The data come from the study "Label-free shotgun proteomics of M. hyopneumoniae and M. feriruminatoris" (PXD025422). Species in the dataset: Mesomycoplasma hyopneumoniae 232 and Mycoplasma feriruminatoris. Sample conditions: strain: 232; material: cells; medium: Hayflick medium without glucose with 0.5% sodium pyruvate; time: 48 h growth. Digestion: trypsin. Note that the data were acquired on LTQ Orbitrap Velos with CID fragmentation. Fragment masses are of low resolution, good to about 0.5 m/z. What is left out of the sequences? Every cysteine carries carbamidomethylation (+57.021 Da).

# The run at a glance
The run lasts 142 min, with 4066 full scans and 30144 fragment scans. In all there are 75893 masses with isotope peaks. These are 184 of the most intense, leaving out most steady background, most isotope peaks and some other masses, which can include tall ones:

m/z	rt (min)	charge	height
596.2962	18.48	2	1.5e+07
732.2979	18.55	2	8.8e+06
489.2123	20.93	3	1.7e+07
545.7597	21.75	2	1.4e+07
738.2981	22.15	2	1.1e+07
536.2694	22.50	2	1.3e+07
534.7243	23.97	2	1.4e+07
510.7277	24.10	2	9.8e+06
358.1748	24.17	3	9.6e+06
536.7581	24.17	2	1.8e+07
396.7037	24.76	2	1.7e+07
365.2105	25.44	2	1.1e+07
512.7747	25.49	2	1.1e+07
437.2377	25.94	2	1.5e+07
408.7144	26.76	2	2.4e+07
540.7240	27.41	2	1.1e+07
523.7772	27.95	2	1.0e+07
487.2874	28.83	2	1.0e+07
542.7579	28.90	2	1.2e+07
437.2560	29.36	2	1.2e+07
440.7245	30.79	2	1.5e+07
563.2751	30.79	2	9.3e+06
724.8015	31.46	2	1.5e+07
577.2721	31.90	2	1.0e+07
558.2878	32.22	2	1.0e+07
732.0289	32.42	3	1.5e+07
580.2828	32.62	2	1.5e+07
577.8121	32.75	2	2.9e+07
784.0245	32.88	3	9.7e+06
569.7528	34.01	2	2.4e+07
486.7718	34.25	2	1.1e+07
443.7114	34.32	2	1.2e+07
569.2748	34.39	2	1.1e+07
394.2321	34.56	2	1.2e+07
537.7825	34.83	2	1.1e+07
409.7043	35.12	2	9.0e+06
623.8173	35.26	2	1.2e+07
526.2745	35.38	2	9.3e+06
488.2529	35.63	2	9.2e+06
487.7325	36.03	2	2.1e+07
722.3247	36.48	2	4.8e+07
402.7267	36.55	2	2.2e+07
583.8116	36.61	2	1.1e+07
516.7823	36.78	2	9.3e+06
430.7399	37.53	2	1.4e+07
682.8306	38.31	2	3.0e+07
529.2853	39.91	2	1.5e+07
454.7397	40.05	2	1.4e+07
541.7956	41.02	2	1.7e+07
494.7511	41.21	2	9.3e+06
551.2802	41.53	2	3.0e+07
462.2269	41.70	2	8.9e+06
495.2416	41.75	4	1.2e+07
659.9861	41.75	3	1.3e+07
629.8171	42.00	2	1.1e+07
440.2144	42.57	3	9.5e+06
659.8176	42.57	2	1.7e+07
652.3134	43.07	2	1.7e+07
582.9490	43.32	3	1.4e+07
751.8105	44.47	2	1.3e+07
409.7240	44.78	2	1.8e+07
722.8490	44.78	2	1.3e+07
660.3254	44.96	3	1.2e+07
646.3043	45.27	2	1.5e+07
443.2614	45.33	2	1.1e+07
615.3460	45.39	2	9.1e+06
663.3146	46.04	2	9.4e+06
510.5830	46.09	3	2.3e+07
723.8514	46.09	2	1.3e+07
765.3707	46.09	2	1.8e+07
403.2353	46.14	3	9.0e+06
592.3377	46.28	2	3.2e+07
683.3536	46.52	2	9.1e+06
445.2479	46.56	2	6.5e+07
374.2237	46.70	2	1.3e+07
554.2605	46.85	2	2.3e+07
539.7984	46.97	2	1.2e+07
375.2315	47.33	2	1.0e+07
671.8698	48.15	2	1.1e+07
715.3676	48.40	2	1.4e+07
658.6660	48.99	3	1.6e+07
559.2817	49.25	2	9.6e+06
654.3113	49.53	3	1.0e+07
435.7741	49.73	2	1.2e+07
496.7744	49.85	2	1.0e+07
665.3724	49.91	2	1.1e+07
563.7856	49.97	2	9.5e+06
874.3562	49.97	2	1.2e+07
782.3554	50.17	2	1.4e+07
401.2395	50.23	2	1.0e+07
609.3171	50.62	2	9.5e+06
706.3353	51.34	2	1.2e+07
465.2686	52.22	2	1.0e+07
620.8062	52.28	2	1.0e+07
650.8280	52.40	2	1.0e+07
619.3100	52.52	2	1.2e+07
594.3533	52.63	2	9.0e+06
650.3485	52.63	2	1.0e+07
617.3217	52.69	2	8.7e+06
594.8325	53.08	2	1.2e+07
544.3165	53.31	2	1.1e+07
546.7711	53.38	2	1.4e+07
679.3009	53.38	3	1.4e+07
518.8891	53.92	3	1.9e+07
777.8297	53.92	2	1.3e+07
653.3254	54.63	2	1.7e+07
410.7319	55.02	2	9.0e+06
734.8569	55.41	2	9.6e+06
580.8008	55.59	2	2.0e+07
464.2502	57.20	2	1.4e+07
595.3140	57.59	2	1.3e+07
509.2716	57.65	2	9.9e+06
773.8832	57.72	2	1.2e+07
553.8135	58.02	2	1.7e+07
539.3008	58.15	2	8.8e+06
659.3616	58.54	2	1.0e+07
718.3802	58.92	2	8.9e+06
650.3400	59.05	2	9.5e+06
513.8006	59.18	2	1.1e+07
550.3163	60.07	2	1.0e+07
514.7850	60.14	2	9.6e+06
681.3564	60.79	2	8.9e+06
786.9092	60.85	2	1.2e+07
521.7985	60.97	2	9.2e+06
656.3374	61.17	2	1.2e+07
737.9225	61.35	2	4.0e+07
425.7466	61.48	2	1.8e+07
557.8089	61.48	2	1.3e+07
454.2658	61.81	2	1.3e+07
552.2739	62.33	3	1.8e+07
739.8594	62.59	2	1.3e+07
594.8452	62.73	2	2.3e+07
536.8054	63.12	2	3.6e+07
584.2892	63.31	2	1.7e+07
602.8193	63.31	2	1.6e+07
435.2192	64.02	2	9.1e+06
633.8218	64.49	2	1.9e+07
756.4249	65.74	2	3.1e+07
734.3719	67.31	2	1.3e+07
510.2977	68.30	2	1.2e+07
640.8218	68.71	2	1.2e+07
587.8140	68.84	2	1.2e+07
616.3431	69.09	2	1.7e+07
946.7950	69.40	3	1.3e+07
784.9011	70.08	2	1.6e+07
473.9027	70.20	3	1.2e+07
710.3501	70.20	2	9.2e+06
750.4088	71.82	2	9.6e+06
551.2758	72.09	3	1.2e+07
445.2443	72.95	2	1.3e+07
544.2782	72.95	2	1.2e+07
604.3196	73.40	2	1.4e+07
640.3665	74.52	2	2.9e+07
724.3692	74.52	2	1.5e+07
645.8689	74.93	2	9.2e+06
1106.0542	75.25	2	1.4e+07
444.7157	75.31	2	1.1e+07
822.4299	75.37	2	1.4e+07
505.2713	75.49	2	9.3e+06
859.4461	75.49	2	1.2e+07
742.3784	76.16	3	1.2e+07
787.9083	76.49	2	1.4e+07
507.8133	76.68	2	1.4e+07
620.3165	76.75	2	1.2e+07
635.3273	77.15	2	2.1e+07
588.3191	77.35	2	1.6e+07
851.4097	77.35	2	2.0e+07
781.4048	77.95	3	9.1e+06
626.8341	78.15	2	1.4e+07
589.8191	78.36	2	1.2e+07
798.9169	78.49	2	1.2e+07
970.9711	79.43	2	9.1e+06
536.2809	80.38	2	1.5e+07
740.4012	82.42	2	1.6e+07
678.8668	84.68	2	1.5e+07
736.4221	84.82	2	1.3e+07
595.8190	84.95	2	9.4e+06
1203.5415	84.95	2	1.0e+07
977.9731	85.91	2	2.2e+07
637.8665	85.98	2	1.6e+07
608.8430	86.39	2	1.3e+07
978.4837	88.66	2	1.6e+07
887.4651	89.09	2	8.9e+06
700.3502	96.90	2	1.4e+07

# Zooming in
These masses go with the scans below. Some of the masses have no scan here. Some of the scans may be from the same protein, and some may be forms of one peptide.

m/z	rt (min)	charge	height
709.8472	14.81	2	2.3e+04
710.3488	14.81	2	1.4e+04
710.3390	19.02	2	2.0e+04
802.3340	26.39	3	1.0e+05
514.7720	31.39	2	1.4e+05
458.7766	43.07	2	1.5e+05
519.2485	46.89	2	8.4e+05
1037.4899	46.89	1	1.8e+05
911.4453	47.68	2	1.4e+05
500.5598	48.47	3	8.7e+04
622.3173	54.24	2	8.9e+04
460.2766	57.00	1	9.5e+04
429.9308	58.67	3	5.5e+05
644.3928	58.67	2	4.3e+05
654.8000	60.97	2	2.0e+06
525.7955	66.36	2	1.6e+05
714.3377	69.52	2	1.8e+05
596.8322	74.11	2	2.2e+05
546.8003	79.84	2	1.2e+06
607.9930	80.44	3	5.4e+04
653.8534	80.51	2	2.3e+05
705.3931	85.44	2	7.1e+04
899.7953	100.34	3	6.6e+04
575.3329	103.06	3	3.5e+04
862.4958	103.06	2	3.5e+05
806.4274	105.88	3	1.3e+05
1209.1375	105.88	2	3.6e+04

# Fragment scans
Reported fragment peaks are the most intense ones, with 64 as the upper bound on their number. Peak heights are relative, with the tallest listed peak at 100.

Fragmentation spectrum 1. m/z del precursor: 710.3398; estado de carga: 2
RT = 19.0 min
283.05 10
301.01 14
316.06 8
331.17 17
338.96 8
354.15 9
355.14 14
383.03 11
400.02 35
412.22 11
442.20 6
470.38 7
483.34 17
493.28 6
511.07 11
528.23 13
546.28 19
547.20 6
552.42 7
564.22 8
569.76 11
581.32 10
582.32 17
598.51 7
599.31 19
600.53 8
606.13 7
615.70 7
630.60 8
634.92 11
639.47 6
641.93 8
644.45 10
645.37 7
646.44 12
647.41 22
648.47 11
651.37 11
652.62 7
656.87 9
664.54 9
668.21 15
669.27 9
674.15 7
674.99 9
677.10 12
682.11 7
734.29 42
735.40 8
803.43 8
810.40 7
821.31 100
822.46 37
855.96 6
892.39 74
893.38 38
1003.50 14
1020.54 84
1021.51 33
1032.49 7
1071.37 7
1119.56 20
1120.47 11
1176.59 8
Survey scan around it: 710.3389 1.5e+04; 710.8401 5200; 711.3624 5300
Annotation: [(331.17, "y3 +SPK"), (546.28, "y5 +SQ"), (647.41, "y6 +T"), (734.29, "y7 +S"), (821.31, "y8 +S"), (892.39, "y9 +A"), (1020.54, "y10 +Q"), (1119.56, "y11 +V"), (301.01, "b3 +N(+0.98)GQ"), (400.02, "b4 +V"), (528.23, "b5 +Q"), (599.31, "b6 +A"), (1176.59, "b12"), (442.20, "y4-17"), (803.43, "y8-18"), (1003.50, "y10-17"), (283.05, "b3-18"), (383.03, "b4-17"), (581.32, "b6-18"), (582.32, "b6-17"), (668.21, "b7-18"), (1071.37, "b11-18"), (511.07, "b5-17 or y10^2"), (547.20, "y5+i"), (648.47, "y6+i"), (735.40, "y7+i"), (822.46, "y8+i"), (893.38, "y9+i"), (1021.51, "y10+i"), (1120.47, "y11+i")]
Sequence: N(+0.98)GQVQASSTSQSPK
How sure: good, 90%
Protein: Protein P102 (mhp272, Q601D0, Mesomycoplasma hyopneumoniae)

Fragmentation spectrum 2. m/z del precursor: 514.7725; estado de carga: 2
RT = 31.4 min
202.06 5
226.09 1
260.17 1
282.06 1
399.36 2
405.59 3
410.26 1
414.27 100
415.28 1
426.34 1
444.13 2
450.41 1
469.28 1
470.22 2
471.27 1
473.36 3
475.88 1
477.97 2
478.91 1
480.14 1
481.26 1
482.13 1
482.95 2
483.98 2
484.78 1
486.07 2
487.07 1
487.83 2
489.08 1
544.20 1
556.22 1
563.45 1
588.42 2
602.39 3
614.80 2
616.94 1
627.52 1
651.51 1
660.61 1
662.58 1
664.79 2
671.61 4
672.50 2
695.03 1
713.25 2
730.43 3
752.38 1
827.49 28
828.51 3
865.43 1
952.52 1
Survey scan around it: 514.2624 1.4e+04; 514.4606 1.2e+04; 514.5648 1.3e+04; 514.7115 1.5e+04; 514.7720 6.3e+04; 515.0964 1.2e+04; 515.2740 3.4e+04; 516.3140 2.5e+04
Annotation: [(473.36, "y4"), (602.39, "y5 +E"), (730.43, "y6 +Q"), (827.49, "y7 +P"), (414.27, "y7^2"), (202.06, "b2 +SN"), (828.51, "y7+i")]
Sequence: SNPQENVLK
How sure: firm, 98%
Protein: Protein P102 (mhp272, Q601D0, Mesomycoplasma hyopneumoniae)

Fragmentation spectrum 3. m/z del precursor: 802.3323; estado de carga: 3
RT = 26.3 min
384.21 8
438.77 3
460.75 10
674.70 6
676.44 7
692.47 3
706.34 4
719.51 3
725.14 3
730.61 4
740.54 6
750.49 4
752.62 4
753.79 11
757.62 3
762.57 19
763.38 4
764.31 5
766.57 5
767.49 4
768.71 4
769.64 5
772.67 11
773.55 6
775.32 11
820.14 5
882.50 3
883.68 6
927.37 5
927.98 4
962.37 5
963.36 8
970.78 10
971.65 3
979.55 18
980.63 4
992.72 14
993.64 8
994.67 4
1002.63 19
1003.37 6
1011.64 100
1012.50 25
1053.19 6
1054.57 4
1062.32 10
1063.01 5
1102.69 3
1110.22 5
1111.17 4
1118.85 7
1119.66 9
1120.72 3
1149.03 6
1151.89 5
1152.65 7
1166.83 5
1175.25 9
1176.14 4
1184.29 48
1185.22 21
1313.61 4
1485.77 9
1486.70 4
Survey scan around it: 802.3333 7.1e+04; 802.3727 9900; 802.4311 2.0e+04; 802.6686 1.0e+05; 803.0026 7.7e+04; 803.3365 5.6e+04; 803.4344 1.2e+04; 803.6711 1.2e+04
Annotation: none
Sequence: none found

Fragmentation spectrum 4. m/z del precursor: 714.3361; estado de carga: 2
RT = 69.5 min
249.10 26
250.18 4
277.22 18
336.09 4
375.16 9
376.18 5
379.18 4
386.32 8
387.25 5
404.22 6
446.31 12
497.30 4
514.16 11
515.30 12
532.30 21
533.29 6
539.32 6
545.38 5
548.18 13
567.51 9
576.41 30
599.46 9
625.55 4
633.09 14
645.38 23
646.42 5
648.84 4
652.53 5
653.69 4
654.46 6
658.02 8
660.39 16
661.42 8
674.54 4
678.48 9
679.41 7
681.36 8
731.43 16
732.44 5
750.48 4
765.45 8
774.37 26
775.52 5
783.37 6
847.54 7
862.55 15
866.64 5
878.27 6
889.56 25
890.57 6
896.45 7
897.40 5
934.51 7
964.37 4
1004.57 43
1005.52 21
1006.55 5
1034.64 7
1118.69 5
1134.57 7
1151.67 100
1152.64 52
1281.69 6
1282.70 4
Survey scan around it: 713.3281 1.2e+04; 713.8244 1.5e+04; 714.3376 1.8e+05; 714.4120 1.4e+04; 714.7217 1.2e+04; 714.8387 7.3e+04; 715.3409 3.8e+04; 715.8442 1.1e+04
Annotation: [(404.22, "y3 +QEK"), (532.30, "y4 +Q"), (645.38, "y5 +I"), (774.37, "y6 +E"), (889.56, "y7 +D"), (1004.57, "y8 +D"), (1151.67, "y9 +F"), (576.41, "y9^2"), (633.09, "y10^2 +L"), (277.22, "b2 +YL"), (539.32, "b4 +FD"), (654.46, "b5 +D"), (783.37, "b6 +E"), (896.45, "b7 +I"), (1281.69, "b10 +QQE"), (386.32, "y3-18"), (515.30, "y4-17"), (567.51, "y9-18^2"), (765.45, "b6-18"), (249.10, "a2"), (533.29, "y4+i"), (646.42, "y5+i"), (775.52, "y6+i"), (890.57, "y7+i"), (897.40, "b7+i"), (1005.52, "y8+i"), (1282.70, "b10+i")]
Sequence: YLFDDEIQQEK
How sure: firm, 99%
Protein: Protein P102 (mhp272, Q601D0, Mesomycoplasma hyopneumoniae)

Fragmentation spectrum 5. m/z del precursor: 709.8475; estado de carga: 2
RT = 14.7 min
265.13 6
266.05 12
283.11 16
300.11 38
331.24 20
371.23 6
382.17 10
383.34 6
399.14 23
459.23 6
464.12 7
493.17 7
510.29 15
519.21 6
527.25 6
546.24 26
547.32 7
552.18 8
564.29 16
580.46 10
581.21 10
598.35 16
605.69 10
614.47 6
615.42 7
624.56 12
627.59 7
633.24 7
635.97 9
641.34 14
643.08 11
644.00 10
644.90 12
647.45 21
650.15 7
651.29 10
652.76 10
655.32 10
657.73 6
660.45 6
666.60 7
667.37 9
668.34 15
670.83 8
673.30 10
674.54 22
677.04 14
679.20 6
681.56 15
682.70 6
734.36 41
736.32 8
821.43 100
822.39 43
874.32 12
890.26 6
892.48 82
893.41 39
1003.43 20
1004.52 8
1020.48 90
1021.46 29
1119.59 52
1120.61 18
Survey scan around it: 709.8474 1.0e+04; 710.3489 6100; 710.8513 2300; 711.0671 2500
Against scan 1, the neutral mass is about 0.98 Da lighter. Shared peaks include that scan's y3, y5, y6, y7, y8, y9, y10 and y11.
Annotation: [(331.24, "y3 +SPK"), (459.23, "y4 +Q"), (546.24, "y5 +S"), (647.45, "y6 +T"), (734.36, "y7 +S"), (821.43, "y8 +S"), (892.48, "y9 +A"), (1020.48, "y10 +Q"), (1119.59, "y11 +V"), (624.56, "y12^2 +Q"), (652.76, "y13^2 +G"), (300.11, "b3 +NGQ"), (399.14, "b4 +V"), (527.25, "b5 +Q"), (598.35, "b6 +A"), (615.42, "y12-18^2"), (283.11, "b3-17"), (382.17, "b4-17"), (510.29, "b5-17"), (581.21, "b6-17"), (667.37, "b7-18"), (668.34, "b7-17"), (371.23, "a4"), (547.32, "y5+i"), (822.39, "y8+i"), (893.41, "y9+i"), (1021.46, "y10+i"), (1120.61, "y11+i")]
Sequence: NGQVQASSTSQSPK
How sure: firm, 99%
Protein: Protein P102 (mhp272, Q601D0, Mesomycoplasma hyopneumoniae)

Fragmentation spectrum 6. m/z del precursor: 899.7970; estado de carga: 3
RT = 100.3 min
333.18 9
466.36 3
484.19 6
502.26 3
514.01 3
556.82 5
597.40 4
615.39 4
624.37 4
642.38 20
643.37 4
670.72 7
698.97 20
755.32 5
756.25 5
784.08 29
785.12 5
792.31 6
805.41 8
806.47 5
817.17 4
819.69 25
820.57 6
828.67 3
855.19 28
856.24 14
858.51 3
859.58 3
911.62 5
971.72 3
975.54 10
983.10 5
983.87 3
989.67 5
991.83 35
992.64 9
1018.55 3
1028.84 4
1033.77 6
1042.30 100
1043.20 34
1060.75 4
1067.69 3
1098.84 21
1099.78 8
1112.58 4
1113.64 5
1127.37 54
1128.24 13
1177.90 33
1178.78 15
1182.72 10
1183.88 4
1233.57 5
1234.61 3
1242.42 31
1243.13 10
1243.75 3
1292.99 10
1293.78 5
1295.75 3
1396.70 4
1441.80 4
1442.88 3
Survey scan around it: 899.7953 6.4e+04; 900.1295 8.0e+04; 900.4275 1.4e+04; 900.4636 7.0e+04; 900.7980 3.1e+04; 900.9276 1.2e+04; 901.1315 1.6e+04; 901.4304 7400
Annotation: [(333.18, "y2 +WK"), (642.38, "y5 +PPD"), (805.41, "y6 +Y"), (975.54, "y8 +GI"), (1112.58, "y9 +H"), (556.82, "y9^2"), (1396.70, "y12 +GNI"), (698.97, "y12^2"), (784.08, "y14^2 +GI"), (819.69, "y15^2 +A"), (855.19, "y16^2 +A"), (911.62, "y17^2 +L"), (991.83, "y18^2 +C"), (1042.30, "y19^2 +T"), (1098.84, "y20^2 +I"), (1127.37, "y21^2 +G"), (1177.90, "y22^2 +T"), (1242.42, "y23^2 +E"), (1292.99, "y24^2 +T"), (502.26, "b5"), (615.39, "b6 +I"), (989.67, "b9 +TCL"), (1060.75, "b10 +A"), (1028.84, "b20^2"), (624.37, "y5-18"), (484.19, "b5-18"), (597.40, "b6-18"), (858.51, "b8-18"), (1113.64, "b11-18"), (643.37, "y5+i"), (806.47, "y6+i")]
Sequence: ITETGITCLAAGIGNIHGIYPPDWK
How sure: tentative, 50%
Competing matches: LTETGITCLAAGIGNIHGIYPPDWK - tentative, 50%
Protein: Fructose-bisphosphate aldolase (fba, Q602D6, Mesomycoplasma hyopneumoniae)

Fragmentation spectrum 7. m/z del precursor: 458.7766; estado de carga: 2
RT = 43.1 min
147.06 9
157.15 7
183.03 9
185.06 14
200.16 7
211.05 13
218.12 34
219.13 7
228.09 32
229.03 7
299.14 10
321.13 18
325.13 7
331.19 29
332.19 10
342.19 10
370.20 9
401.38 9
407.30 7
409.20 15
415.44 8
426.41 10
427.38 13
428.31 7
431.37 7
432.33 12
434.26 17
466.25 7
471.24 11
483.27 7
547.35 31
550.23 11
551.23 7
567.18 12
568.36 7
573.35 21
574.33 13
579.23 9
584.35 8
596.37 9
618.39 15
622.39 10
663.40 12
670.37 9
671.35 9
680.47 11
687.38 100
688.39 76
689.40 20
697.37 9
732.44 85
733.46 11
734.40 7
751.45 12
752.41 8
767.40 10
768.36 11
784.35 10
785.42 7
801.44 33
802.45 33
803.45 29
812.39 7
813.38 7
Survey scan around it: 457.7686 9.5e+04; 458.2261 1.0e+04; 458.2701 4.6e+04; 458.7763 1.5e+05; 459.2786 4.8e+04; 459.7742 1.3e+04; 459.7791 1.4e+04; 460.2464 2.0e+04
Annotation: [(147.06, "y1 +K"), (321.13, "y3 +SS"), (434.26, "y4 +I"), (218.12, "y4^2"), (547.35, "y5 +L"), (618.39, "y6 +A"), (732.44, "y7 +N"), (803.45, "y8 +A"), (185.06, "b2 +LA"), (299.14, "b3 +N"), (370.20, "b4 +A"), (483.27, "b5 +L"), (596.37, "b6 +I"), (466.25, "b5-17"), (157.15, "a2"), (733.46, "y7+i")]
Sequence: LANALISSK
How sure: firm, 99%
Protein: Protein P102 (mhp272, Q601D0, Mesomycoplasma hyopneumoniae)

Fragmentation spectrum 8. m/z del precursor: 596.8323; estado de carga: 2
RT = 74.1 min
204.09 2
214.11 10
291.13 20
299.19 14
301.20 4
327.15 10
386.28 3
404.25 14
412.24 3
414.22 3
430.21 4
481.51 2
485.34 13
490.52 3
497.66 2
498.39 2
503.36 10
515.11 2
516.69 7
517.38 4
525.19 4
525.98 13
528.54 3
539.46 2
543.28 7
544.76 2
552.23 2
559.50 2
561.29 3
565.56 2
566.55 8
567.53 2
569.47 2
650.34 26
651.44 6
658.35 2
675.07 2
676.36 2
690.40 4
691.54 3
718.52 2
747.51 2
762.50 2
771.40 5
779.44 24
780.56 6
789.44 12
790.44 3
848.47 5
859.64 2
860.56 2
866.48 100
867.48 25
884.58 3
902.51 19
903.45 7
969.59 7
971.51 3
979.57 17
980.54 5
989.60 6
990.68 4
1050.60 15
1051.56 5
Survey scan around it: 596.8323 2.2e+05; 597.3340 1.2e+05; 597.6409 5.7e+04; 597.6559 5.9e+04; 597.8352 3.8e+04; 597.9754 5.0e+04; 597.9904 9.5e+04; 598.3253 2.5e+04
Annotation: [(291.13, "y3 +SGK"), (404.25, "y4 +L"), (503.36, "y5 +V"), (650.34, "y6 +F"), (779.44, "y7 +E"), (866.48, "y8 +S"), (979.57, "y9 +I"), (1050.60, "y10 +A"), (525.98, "y10^2"), (561.29, "y11^2 +A"), (214.11, "b3 +AAA"), (327.15, "b4 +I"), (414.22, "b5 +S"), (543.28, "b6 +E"), (690.40, "b7 +F"), (789.44, "b8 +V"), (902.51, "b9 +L"), (989.60, "b10 +S"), (485.34, "y5-18"), (848.47, "y8-18"), (525.19, "b6-18"), (771.40, "b8-18"), (884.58, "b9-18"), (971.51, "b10-18"), (299.19, "a4"), (651.44, "y6+i"), (780.56, "y7+i"), (790.44, "b8+i"), (867.48, "y8+i"), (903.45, "b9+i"), (980.54, "y9+i"), (990.68, "b10+i"), (1051.56, "y10+i")]
Sequence: AAAISEFVLSGK
How sure: firm, 99%
Protein: Fructose-bisphosphate aldolase (fba, Q602D6, Mesomycoplasma hyopneumoniae)

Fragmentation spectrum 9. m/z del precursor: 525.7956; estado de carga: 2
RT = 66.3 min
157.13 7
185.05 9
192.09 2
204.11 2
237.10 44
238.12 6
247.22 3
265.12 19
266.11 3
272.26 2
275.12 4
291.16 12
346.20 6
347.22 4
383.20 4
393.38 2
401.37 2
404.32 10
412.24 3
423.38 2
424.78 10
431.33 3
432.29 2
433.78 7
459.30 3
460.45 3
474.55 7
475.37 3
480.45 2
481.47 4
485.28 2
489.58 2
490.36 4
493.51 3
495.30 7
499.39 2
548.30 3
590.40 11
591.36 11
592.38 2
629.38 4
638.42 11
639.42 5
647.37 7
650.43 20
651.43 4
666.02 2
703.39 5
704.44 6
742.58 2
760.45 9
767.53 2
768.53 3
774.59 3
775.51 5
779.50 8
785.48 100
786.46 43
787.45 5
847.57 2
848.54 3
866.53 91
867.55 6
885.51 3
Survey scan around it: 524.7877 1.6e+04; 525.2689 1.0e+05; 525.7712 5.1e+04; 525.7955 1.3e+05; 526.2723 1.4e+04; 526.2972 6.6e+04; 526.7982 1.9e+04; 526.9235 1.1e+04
Compared with scan 8, the neutral mass is about 142.07 Da lighter. Recurring here: that scan's y3, y4, y6, y7 and y8. Shifted by that mass: that scan's b4 to 185.05 (b2 here), b5 to 272.26 (b3 here), b7 to 548.30 (b5 here), b8 to 647.37 (b6 here), b9 to 760.45 (b7 here).
Annotation: [(204.11, "y2 +GK"), (291.16, "y3 +S"), (404.32, "y4 +L"), (650.43, "y6 +FV"), (779.50, "y7 +E"), (866.53, "y8 +S"), (433.78, "y8^2"), (490.36, "y9^2 +I"), (185.05, "b2 +AI"), (272.26, "b3 +S"), (548.30, "b5 +EF"), (647.37, "b6 +V"), (760.45, "b7 +L"), (847.57, "b8 +S"), (848.54, "y8-18"), (424.78, "y8-18^2"), (383.20, "b4-18"), (629.38, "b6-18"), (157.13, "a2"), (651.43, "y6+i"), (867.55, "y8+i")]
Sequence: AISEFVLSGK
How sure: firm, 99%
Protein: Fructose-bisphosphate aldolase (fba, Q602D6, Mesomycoplasma hyopneumoniae)

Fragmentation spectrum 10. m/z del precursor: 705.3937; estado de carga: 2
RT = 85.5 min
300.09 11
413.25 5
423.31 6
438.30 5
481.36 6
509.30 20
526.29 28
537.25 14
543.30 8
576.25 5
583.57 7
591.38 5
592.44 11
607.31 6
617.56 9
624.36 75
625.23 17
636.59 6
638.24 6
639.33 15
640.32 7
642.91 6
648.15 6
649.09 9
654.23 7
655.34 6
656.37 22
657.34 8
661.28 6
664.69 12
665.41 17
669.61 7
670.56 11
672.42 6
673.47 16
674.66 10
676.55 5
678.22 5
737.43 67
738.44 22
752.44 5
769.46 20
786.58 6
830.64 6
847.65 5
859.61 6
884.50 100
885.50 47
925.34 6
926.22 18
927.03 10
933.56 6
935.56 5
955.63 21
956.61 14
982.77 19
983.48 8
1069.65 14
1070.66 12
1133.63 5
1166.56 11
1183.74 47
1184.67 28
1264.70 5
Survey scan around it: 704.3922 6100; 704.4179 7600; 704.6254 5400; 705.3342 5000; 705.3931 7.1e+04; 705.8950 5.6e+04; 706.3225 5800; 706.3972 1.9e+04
Annotation: [(423.31, "y3 +YIK"), (537.25, "y4 +N"), (624.36, "y5 +S"), (737.43, "y6 +I"), (884.50, "y7 +F"), (955.63, "y8 +A"), (1069.65, "y9 +N"), (1183.74, "y10 +N"), (592.44, "y10^2"), (649.09, "y11^2 +I"), (526.29, "b5"), (673.47, "b6 +F"), (786.58, "b7 +I"), (607.31, "y5-17"), (1166.56, "y10-17"), (438.30, "b4-17"), (509.30, "b5-17"), (656.37, "b6-17"), (769.46, "b7-17"), (1133.63, "b10-17"), (625.23, "y5+i"), (657.34, "b6-17+i"), (738.44, "y6+i"), (885.50, "y7+i"), (956.61, "y8+i"), (1070.66, "y9+i"), (1184.67, "y10+i")]
Sequence: LINNAFISNYIK
How sure: firm, 99%
Protein: Protein P102 (mhp272, Q601D0, Mesomycoplasma hyopneumoniae)

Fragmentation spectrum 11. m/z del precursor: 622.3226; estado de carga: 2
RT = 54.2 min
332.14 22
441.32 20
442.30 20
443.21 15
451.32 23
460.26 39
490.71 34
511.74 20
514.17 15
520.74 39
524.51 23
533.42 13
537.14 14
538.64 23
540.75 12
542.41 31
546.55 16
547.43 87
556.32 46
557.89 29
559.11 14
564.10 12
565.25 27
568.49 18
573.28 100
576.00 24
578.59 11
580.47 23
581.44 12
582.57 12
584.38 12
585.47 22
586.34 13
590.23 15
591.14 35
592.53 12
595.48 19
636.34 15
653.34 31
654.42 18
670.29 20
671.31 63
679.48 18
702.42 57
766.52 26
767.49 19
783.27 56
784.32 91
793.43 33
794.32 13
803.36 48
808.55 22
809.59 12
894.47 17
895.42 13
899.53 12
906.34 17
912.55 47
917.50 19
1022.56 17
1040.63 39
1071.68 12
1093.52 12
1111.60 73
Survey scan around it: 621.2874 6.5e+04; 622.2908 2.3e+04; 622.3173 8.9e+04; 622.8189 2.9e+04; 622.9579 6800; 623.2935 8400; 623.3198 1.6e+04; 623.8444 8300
Annotation: [(332.14, "y3 +QAN"), (460.26, "y4 +Q"), (573.28, "y5 +L"), (702.42, "y6 +E"), (803.36, "y7 +T"), (917.50, "y8 +N"), (441.32, "b4"), (542.41, "b5 +T"), (671.31, "b6 +E"), (784.32, "b7 +L"), (912.55, "b8 +Q"), (1040.63, "b9 +Q"), (1111.60, "b10 +A"), (653.34, "b6-18"), (766.52, "b7-18"), (894.47, "b8-18"), (1022.56, "b9-18"), (1093.52, "b10-18")]
Sequence: INVNTELQQAN
How sure: good, 90%
Protein: Fructose-bisphosphate aldolase (fba, Q602D6, Mesomycoplasma hyopneumoniae)

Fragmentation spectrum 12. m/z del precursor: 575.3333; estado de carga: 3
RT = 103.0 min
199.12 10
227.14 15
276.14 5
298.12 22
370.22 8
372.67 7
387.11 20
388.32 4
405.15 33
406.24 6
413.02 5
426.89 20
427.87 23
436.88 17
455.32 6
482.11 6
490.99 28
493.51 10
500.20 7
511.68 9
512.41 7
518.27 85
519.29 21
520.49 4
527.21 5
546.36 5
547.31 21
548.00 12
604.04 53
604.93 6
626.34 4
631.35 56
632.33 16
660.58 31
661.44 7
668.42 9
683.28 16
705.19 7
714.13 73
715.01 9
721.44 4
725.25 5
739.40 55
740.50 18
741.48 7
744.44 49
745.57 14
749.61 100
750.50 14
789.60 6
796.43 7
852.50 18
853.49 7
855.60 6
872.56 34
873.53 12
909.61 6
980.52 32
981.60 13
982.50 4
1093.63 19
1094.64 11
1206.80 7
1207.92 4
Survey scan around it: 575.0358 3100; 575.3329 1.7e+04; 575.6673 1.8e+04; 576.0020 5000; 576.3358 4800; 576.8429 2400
Annotation: [(276.14, "y2 +EK"), (405.15, "y3 +E"), (518.27, "y4 +I"), (631.35, "y5 +L"), (744.44, "y6 +L"), (372.67, "y6^2"), (872.56, "y7 +Q"), (436.88, "y7^2"), (493.51, "y8^2 +I"), (714.13, "y13^2"), (749.61, "y14^2 +A"), (227.14, "b2 +LL"), (298.12, "b3 +A"), (668.42, "b7"), (739.40, "b8 +A"), (370.22, "b8^2"), (852.50, "b9 +I"), (426.89, "b9^2"), (980.52, "b10 +Q"), (490.99, "b10^2"), (1093.63, "b11 +L"), (547.31, "b11^2"), (1206.80, "b12 +L"), (604.04, "b12^2"), (660.58, "b13^2 +I"), (789.60, "b15^2 +EE"), (387.11, "y3-18"), (500.20, "y4-18"), (721.44, "b8-18"), (199.12, "a2"), (406.24, "y3+i"), (519.29, "y4+i"), (632.33, "y5+i"), (740.50, "b8+i"), (745.57, "y6+i"), (853.49, "b9+i"), (873.53, "y7+i"), (981.60, "b10+i"), (1094.64, "b11+i"), (1207.92, "b12+i")]
Sequence: LLAPGTDAIQLLIEEK
How sure: firm, 99%
Protein: Fructose-bisphosphate aldolase (fba, Q602D6, Mesomycoplasma hyopneumoniae)

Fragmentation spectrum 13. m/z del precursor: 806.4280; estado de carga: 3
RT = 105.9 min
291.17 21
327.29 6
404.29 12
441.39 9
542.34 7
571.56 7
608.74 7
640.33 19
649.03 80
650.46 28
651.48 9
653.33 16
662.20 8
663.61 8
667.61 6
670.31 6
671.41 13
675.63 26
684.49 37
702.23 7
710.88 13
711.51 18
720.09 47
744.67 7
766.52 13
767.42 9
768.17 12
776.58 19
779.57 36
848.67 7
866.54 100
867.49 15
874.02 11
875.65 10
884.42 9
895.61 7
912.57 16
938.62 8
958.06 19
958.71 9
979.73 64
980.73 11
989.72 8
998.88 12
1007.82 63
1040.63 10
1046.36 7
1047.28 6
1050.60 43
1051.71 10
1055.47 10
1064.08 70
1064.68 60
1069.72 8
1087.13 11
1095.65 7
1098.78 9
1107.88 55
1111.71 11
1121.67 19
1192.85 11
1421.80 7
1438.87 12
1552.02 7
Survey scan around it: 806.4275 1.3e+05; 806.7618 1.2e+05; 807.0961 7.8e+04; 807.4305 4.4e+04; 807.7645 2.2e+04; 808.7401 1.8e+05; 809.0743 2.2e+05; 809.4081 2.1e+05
Against scan 11, this peptide measures about 1173.63 Da heavier. The peaks in common include scan 11's b4, b5, b6, b8, b9 and b10.
Annotation: [(291.17, "y3 +SGK"), (404.29, "y4 +L"), (650.46, "y6 +FV"), (779.57, "y7 +E"), (866.54, "y8 +S"), (979.73, "y9 +I"), (1050.60, "y10 +A"), (1121.67, "y11 +A"), (1192.85, "y12 +A"), (874.02, "y17^2"), (938.62, "y18^2 +E"), (1046.36, "y20^2 +NT"), (1095.65, "y21^2 +V"), (327.29, "b3 +INV"), (441.39, "b4 +N"), (542.34, "b5 +T"), (671.41, "b6 +E"), (912.57, "b8 +LQ"), (1040.63, "b9 +Q"), (1111.71, "b10 +A"), (649.03, "b12^2 +NA"), (684.49, "b13^2 +A"), (1438.87, "b14 +A"), (720.09, "b14^2"), (1552.02, "b15 +I"), (776.58, "b15^2"), (884.42, "b17^2 +SE"), (958.06, "b18^2 +F"), (1007.82, "b19^2 +V"), (1064.08, "b20^2 +L"), (1107.88, "b21^2 +S"), (848.67, "y8-18"), (744.67, "y15-18^2"), (653.33, "b6-18"), (766.52, "b7-18"), (895.61, "b8-17"), (675.63, "b13-18^2"), (1421.80, "b14-17"), (710.88, "b14-18^2"), (875.65, "b17-18^2"), (998.88, "b19-18^2"), (1098.78, "b21-18^2"), (651.48, "y6+i"), (867.49, "y8+i"), (980.73, "y9+i"), (1051.71, "y10+i")]
Sequence: INVNTELQQANAAAISEFVLSGK
How sure: firm, 99%
Protein: Fructose-bisphosphate aldolase (fba, Q602D6, Mesomycoplasma hyopneumoniae)

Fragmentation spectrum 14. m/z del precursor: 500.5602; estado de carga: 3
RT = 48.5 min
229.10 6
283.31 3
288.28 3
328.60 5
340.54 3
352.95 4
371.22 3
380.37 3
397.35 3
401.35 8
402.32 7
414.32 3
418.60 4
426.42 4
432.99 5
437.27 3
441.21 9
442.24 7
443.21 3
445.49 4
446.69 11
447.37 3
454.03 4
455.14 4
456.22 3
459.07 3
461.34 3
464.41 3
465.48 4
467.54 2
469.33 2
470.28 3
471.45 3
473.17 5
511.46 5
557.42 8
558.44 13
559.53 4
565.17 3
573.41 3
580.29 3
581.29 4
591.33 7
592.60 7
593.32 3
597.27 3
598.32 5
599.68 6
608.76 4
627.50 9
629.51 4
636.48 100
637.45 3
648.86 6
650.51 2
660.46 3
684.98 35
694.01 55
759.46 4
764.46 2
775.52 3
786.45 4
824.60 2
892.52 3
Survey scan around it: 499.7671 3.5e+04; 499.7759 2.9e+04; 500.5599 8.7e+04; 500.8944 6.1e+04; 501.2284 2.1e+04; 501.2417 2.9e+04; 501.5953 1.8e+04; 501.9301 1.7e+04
Annotation: [(892.52, "y7"), (446.69, "y7^2"), (636.48, "y10^2 +SYE"), (694.01, "y11^2 +D"), (229.10, "b2 +ID"), (627.50, "y10-18^2"), (684.98, "y11-18^2")]
Sequence: IDSYEPDDFRDK
How sure: firm, 99%
Protein: Protein P102 (mhp272, Q601D0, Mesomycoplasma hyopneumoniae)

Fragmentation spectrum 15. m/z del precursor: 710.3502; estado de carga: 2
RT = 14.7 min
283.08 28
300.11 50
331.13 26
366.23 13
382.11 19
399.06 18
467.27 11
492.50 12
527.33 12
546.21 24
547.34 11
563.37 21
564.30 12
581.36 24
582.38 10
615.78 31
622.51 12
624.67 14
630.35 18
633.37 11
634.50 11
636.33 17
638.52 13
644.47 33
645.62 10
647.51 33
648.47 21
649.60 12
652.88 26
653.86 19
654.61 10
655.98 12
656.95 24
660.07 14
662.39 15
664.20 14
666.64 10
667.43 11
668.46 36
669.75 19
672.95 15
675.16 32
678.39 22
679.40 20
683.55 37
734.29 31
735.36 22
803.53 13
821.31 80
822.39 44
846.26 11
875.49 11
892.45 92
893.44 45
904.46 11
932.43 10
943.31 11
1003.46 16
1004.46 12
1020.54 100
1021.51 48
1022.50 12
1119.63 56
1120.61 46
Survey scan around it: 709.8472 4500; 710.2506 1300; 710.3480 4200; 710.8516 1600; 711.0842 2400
Annotation: [(331.13, "y3 +SPK"), (546.21, "y5 +SQ"), (647.51, "y6 +T"), (734.29, "y7 +S"), (821.31, "y8 +S"), (892.45, "y9 +A"), (1020.54, "y10 +Q"), (1119.63, "y11 +V"), (652.88, "y13^2 +GQ"), (300.11, "b3 +NGQ"), (399.06, "b4 +V"), (527.33, "b5 +Q"), (630.35, "y6-17"), (1003.46, "y10-17"), (283.08, "b3-17"), (382.11, "b4-17"), (581.36, "b6-17"), (943.31, "b10-17"), (547.34, "y5+i"), (582.38, "b6-17+i"), (822.39, "y8+i"), (893.44, "y9+i"), (1004.46, "y10-17+i"), (1021.51, "y10+i"), (1120.61, "y11+i")]
Sequence: NGQVQASSTSQSPK isolated at M+1
How sure: firm, 99%
Protein: Protein P102 (mhp272, Q601D0, Mesomycoplasma hyopneumoniae)

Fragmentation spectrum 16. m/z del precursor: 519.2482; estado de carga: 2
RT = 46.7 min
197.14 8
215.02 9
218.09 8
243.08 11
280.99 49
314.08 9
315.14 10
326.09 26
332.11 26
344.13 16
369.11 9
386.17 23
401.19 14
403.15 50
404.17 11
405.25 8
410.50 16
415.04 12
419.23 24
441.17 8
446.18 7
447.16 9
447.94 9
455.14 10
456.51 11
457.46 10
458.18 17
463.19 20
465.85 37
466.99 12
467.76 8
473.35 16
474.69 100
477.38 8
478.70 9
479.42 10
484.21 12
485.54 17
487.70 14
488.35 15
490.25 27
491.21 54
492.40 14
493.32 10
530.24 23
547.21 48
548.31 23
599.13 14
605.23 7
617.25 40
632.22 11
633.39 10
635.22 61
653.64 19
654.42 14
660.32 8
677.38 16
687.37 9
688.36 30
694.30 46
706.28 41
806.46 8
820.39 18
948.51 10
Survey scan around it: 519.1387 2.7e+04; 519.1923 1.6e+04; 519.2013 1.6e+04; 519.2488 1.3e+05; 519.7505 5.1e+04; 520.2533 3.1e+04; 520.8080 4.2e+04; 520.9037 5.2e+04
Annotation: [(218.09, "y2 +QA"), (332.11, "y3 +N"), (403.15, "y4 +A"), (490.25, "y5 +S"), (547.21, "y6 +G"), (694.30, "y7 +F"), (215.02, "b2 +IT"), (344.13, "b3 +E"), (491.21, "b4 +F"), (635.22, "b6 +GS"), (706.28, "b7 +A"), (820.39, "b8 +N"), (948.51, "b9 +Q"), (314.08, "y3-18"), (386.17, "y4-17"), (197.14, "b2-18"), (326.09, "b3-18"), (530.24, "b5-18"), (617.25, "b6-18"), (688.36, "b7-18"), (463.19, "a4"), (404.17, "y4+i"), (492.40, "b4+i")]
Sequence: ITEFGSANQA
How sure: firm, 99%
Protein: Fructose-bisphosphate aldolase (fba, Q602D6, Mesomycoplasma hyopneumoniae)

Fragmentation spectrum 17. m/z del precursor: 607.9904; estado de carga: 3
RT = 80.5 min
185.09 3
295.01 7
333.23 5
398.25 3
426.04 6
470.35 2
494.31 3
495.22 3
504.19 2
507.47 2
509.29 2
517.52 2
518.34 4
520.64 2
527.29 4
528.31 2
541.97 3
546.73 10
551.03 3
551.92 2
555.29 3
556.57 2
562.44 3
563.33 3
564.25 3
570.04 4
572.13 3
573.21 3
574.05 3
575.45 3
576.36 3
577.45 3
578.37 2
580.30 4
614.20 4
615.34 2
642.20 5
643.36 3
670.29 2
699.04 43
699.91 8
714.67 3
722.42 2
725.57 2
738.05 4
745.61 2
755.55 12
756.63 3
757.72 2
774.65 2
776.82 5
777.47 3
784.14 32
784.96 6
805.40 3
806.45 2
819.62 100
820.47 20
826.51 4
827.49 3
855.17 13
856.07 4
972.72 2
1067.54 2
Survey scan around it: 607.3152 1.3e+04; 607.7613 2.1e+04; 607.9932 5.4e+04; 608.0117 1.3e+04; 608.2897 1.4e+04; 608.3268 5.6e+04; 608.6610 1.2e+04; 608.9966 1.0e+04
Annotation: [(333.23, "y2 +WK"), (642.20, "y5 +PPD"), (805.40, "y6 +Y"), (670.29, "y11^2"), (699.04, "y12^2 +G"), (755.55, "y13^2 +I"), (784.14, "y14^2 +G"), (819.62, "y15^2 +A"), (546.73, "y15^3"), (855.17, "y16^2 +A"), (185.09, "b2 +LA"), (426.04, "b5 +AGI"), (509.29, "b11^2"), (643.36, "y5+i"), (806.45, "y6+i")]
Sequence: LAAGIGNIHGIYPPDWK
How sure: firm, 99%
Protein: Fructose-bisphosphate aldolase (fba, Q602D6, Mesomycoplasma hyopneumoniae)

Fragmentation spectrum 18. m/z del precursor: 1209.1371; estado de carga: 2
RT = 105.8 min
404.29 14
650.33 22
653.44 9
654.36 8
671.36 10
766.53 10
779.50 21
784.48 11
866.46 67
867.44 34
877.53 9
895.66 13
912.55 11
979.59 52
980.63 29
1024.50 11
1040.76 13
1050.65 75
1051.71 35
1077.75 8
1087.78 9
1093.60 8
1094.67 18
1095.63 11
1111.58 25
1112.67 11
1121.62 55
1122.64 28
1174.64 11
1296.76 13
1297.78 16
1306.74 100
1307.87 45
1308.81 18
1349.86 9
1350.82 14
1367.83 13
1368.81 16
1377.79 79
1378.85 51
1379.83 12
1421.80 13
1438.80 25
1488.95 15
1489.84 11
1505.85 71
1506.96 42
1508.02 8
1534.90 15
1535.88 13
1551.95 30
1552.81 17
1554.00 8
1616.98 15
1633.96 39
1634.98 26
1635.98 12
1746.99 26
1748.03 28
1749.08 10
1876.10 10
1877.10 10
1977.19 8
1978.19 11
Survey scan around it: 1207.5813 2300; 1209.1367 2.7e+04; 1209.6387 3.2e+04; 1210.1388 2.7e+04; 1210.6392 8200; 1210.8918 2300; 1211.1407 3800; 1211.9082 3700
Same neutral mass as scan 13, in a different charge state and at about the same time. The peaks in common include that scan's b15, y4, y6, y7, y8, y9, y10 and y11.
Annotation: [(404.29, "y4"), (650.33, "y6 +FV"), (779.50, "y7 +E"), (866.46, "y8 +S"), (979.59, "y9 +I"), (1050.65, "y10 +A"), (1121.62, "y11 +A"), (1306.74, "y13 +NA"), (1377.79, "y14 +A"), (1505.85, "y15 +Q"), (1633.96, "y16 +Q"), (1746.99, "y17 +L"), (1876.10, "y18 +E"), (1977.19, "y19 +T"), (671.36, "b6"), (784.48, "b7 +L"), (912.55, "b8 +Q"), (1111.58, "b10 +QA"), (1296.76, "b12 +NA"), (1367.83, "b13 +A"), (1438.80, "b14 +A"), (1551.95, "b15 +I"), (1174.64, "y12-18"), (653.44, "b6-18"), (766.53, "b7-18"), (1093.60, "b10-18"), (1094.67, "b10-17"), (1421.80, "b14-17"), (1534.90, "b15-17"), (867.44, "y8+i"), (980.63, "y9+i"), (1051.71, "y10+i"), (1112.67, "b10+i"), (1122.64, "y11+i"), (1307.87, "y13+i"), (1378.85, "y14+i"), (1506.96, "y15+i"), (1535.88, "b15-17+i"), (1552.81, "b15+i"), (1634.98, "y16+i"), (1748.03, "y17+i"), (1877.10, "y18+i")]
Sequence: INVNTELQQANAAAISEFVLSGK
How sure: firm, 99%
Protein: Fructose-bisphosphate aldolase (fba, Q602D6, Mesomycoplasma hyopneumoniae)

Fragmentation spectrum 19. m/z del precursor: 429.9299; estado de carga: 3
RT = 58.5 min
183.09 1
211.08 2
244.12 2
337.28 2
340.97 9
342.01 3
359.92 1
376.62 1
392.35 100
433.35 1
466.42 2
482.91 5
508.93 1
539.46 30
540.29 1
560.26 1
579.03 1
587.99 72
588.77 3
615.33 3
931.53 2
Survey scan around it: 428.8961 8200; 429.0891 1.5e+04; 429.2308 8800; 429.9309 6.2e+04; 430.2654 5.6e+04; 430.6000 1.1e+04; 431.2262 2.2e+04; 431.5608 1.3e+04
Annotation: [(244.12, "y2 +PK"), (615.33, "y7"), (482.91, "y10^2 +VLH"), (539.46, "y11^2 +L"), (587.99, "y12^2 +P"), (392.35, "y12^3"), (931.53, "b10")]
Sequence: IPLVLHGGSGIPK
How sure: firm, 99%
Protein: Fructose-bisphosphate aldolase (fba, Q602D6, Mesomycoplasma hyopneumoniae)

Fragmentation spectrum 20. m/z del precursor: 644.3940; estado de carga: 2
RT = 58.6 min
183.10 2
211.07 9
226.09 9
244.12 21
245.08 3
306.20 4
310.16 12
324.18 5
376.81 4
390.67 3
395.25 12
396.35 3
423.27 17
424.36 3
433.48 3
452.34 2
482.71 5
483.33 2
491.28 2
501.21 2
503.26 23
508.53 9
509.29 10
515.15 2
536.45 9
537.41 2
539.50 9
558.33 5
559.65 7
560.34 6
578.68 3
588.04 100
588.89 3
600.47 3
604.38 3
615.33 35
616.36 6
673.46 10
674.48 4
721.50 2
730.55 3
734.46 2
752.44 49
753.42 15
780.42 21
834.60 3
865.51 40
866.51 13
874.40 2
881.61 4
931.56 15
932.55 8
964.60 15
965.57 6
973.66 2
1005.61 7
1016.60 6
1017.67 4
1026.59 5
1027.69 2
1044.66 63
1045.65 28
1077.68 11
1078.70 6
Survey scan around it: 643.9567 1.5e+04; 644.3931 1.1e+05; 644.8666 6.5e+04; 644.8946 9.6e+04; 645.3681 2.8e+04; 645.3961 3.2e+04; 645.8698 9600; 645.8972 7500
Same neutral mass as scan 19, in a different charge state and at about the same time. Recurring here: that scan's b10, y2, y7, y11^2 and y12^2.
Annotation: [(244.12, "y2 +PK"), (501.21, "y5 +SGI"), (558.33, "y6 +G"), (615.33, "y7 +G"), (752.44, "y8 +H"), (376.81, "y8^2"), (865.51, "y9 +L"), (964.60, "y10 +V"), (1077.68, "y11 +L"), (539.50, "y11^2"), (588.04, "y12^2 +P"), (211.07, "b2 +IP"), (324.18, "b3 +L"), (423.27, "b4 +V"), (536.45, "b5 +L"), (673.46, "b6 +H"), (730.55, "b7 +G"), (874.40, "b9 +GS"), (931.56, "b10 +G"), (1044.66, "b11 +I"), (226.09, "y2-18"), (483.33, "y5-18"), (734.46, "y8-18"), (306.20, "b3-18"), (1026.59, "b11-18"), (183.10, "a2"), (395.25, "a4"), (508.53, "a5"), (1016.60, "a11"), (424.36, "b4+i"), (537.41, "b5+i"), (616.36, "y7+i"), (674.48, "b6+i"), (753.42, "y8+i"), (866.51, "y9+i"), (932.55, "b10+i"), (965.57, "y10+i"), (1027.69, "b11-18+i"), (1045.65, "b11+i"), (1078.70, "y11+i")]
Sequence: IPLVLHGGSGIPK
How sure: firm, 99%
Protein: Fructose-bisphosphate aldolase (fba, Q602D6, Mesomycoplasma hyopneumoniae)

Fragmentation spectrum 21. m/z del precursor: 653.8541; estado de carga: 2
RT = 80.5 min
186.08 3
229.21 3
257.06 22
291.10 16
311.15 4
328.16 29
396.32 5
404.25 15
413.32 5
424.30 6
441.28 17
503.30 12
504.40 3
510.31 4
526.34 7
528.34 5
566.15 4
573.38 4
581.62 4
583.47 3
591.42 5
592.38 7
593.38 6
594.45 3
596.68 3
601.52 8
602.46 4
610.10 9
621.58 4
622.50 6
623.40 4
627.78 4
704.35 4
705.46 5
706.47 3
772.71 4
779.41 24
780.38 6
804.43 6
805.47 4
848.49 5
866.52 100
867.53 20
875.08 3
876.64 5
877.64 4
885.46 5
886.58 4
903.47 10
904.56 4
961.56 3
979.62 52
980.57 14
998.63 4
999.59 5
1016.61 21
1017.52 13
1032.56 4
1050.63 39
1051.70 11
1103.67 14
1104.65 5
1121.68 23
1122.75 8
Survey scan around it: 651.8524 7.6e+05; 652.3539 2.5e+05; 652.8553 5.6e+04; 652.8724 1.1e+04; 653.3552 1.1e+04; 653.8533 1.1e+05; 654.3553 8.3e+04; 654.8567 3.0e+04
Relative to scan 8, this peptide measures about 114.04 Da heavier. Recurring here: scan 8's y3, y4, y5, y7, y8, y9 and y10. Moved by the same mass: that scan's b3 to 328.16 (b4 here), b4 to 441.28 (b5 here), b5 to 528.34 (b6 here), b7 to 804.43 (b8 here), b8 to 903.47 (b9 here).
Annotation: [(291.10, "y3 +SGK"), (404.25, "y4 +L"), (503.30, "y5 +V"), (779.41, "y7 +EF"), (866.52, "y8 +S"), (979.62, "y9 +I"), (1050.63, "y10 +A"), (1121.68, "y11 +A"), (186.08, "b2 +NA"), (257.06, "b3 +A"), (328.16, "b4 +A"), (441.28, "b5 +I"), (528.34, "b6 +S"), (804.43, "b8 +EF"), (903.47, "b9 +V"), (1016.61, "b10 +L"), (848.49, "y8-18"), (961.56, "y9-18"), (1032.56, "y10-18"), (311.15, "b4-17"), (424.30, "b5-17"), (510.31, "b6-18"), (885.46, "b9-18"), (998.63, "b10-18"), (999.59, "b10-17"), (229.21, "a3"), (413.32, "a5"), (1103.67, "b11 or y11-18"), (504.40, "y5+i"), (780.38, "y7+i"), (805.47, "b8+i"), (867.53, "y8+i"), (904.56, "b9+i"), (980.57, "y9+i"), (1017.52, "b10+i"), (1051.70, "y10+i"), (1122.75, "y11+i")]
Sequence: NAAAISEFVLSGK
How sure: firm, 99%
Protein: Fructose-bisphosphate aldolase (fba, Q602D6, Mesomycoplasma hyopneumoniae)

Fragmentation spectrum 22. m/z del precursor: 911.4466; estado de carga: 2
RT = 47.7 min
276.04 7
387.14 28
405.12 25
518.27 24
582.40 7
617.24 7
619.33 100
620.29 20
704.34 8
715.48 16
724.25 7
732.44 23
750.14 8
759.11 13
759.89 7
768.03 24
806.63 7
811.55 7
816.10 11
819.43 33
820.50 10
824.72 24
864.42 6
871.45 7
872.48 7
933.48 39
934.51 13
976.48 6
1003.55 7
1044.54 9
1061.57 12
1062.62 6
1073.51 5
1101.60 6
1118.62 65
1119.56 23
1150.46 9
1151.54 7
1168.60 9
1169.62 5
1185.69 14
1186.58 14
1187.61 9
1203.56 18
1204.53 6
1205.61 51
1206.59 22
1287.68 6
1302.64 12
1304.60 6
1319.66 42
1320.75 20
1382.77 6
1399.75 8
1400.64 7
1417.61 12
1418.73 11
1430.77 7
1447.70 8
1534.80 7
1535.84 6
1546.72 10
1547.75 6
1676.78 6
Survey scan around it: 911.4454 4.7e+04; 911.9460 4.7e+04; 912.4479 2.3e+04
Annotation: [(276.04, "y2 +EK"), (405.12, "y3 +E"), (518.27, "y4 +L"), (619.33, "y5 +T"), (732.44, "y6 +I"), (819.43, "y7 +S"), (933.48, "y8 +N"), (1061.57, "y9 +Q"), (1118.62, "y10 +G"), (1205.61, "y11 +S"), (1319.66, "y12 +N"), (1447.70, "y13 +Q"), (1534.80, "y14 +S"), (768.03, "y14^2"), (824.72, "y15^2 +L"), (617.24, "b6"), (704.34, "b7 +S"), (1003.55, "b10 +GQN"), (1203.56, "b12 +SI"), (1304.60, "b13 +T"), (1417.61, "b14 +L"), (1546.72, "b15 +E"), (387.14, "y3-18"), (1044.54, "y9-17"), (1101.60, "y10-17"), (1302.64, "y12-17"), (1430.77, "y13-17"), (759.11, "y14-18^2"), (871.45, "b9-18"), (1073.51, "b11-17"), (1185.69, "b12-18"), (1186.58, "b12-17"), (1287.68, "b13-17"), (1399.75, "b14-18"), (715.48, "y6-17 or y13-18^2"), (620.29, "y5+i"), (820.50, "y7+i"), (934.51, "y8+i"), (1062.62, "y9+i"), (1119.56, "y10+i"), (1204.53, "b12+i"), (1206.59, "y11+i"), (1320.75, "y12+i"), (1418.73, "b14+i"), (1535.84, "y14+i"), (1547.75, "b15+i")]
Sequence: SSLSQNSGQNSITLEEK
How sure: firm, 99%
Protein: Protein P102 (mhp272, Q601D0, Mesomycoplasma hyopneumoniae)

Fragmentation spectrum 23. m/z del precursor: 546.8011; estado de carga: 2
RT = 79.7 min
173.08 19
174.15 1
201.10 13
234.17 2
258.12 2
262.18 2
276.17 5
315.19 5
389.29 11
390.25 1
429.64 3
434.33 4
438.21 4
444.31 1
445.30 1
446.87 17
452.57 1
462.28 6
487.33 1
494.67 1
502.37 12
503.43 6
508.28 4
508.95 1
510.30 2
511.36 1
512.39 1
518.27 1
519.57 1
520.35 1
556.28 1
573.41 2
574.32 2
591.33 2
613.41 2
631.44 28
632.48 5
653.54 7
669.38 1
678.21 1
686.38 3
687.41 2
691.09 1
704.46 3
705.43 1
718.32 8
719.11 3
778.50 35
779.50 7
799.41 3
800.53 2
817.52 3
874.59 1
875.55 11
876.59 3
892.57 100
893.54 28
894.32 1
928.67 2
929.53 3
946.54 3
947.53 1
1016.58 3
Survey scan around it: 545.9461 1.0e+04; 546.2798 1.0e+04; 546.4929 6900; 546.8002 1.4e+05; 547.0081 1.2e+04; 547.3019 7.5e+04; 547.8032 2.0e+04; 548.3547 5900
Annotation: [(276.17, "y2 +EK"), (389.29, "y3 +L"), (502.37, "y4 +I"), (631.44, "y5 +E"), (778.50, "y6 +F"), (892.57, "y7 +N"), (446.87, "y7^2"), (201.10, "b2 +SL"), (315.19, "b3 +N"), (462.28, "b4 +F"), (591.33, "b5 +E"), (704.46, "b6 +I"), (817.52, "b7 +L"), (946.54, "b8 +E"), (258.12, "y2-18"), (875.55, "y7-17"), (686.38, "b6-18"), (799.41, "b7-18"), (929.53, "b8-17"), (173.08, "a2"), (434.33, "a4"), (390.25, "y3+i"), (632.48, "y5+i"), (705.43, "b6+i"), (779.50, "y6+i"), (876.59, "y7-17+i"), (893.54, "y7+i"), (947.53, "b8+i")]
Sequence: SLNFEILEK
How sure: firm, 99%
Protein: Fructose-bisphosphate aldolase (fba, Q602D6, Mesomycoplasma hyopneumoniae)

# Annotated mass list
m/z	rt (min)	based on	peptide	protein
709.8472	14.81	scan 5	NGQVQASSTSQSPK	mhp272
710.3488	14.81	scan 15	NGQVQASSTSQSPK isolated at M+1	mhp272
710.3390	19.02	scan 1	N(+0.98)GQVQASSTSQSPK	mhp272
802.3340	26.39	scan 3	unassigned	-
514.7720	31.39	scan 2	SNPQENVLK	mhp272
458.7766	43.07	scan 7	LANALISSK	mhp272
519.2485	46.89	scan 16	ITEFGSANQA	fba
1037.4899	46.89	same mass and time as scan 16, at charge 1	ITEFGSANQA	fba
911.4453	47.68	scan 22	SSLSQNSGQNSITLEEK	mhp272
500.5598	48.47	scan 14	IDSYEPDDFRDK	mhp272
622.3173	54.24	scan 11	INVNTELQQAN	fba
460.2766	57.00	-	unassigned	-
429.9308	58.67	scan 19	IPLVLHGGSGIPK	fba
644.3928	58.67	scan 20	IPLVLHGGSGIPK	fba
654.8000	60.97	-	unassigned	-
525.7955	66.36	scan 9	AISEFVLSGK	fba
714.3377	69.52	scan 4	YLFDDEIQQEK	mhp272
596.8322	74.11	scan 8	AAAISEFVLSGK	fba
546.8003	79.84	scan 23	SLNFEILEK	fba
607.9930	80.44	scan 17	LAAGIGNIHGIYPPDWK	fba
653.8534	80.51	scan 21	NAAAISEFVLSGK	fba
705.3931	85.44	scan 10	LINNAFISNYIK	mhp272
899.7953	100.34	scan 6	ITETGITCLAAGIGNIHGIYPPDWK (I or L uncertain)	fba
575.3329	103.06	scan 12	LLAPGTDAIQLLIEEK	fba
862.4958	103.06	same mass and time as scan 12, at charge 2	LLAPGTDAIQLLIEEK	fba
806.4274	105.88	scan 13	INVNTELQQANAAAISEFVLSGK	fba
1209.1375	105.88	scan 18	INVNTELQQANAAAISEFVLSGK	fba

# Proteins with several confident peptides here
- Scans 1, 2, 4, 5, 7, 10, 14, 15 and 22: 7 peptides of Protein P102 (mhp272, Q601D0, Mesomycoplasma hyopneumoniae). These scans cover residues 208-216, 495-505, 576-606, 724-732, 797-808 and 933-944 of its 945 residues.
- Scans 6, 8, 9, 11, 12, 13, 16, 17, 18, 19, 20, 21 and 23: 11 peptides of Fructose-bisphosphate aldolase (fba, Q602D6, Mesomycoplasma hyopneumoniae). These scans cover residues 162-195, 202-214, 228-250 and 262-287 of its 287 residues.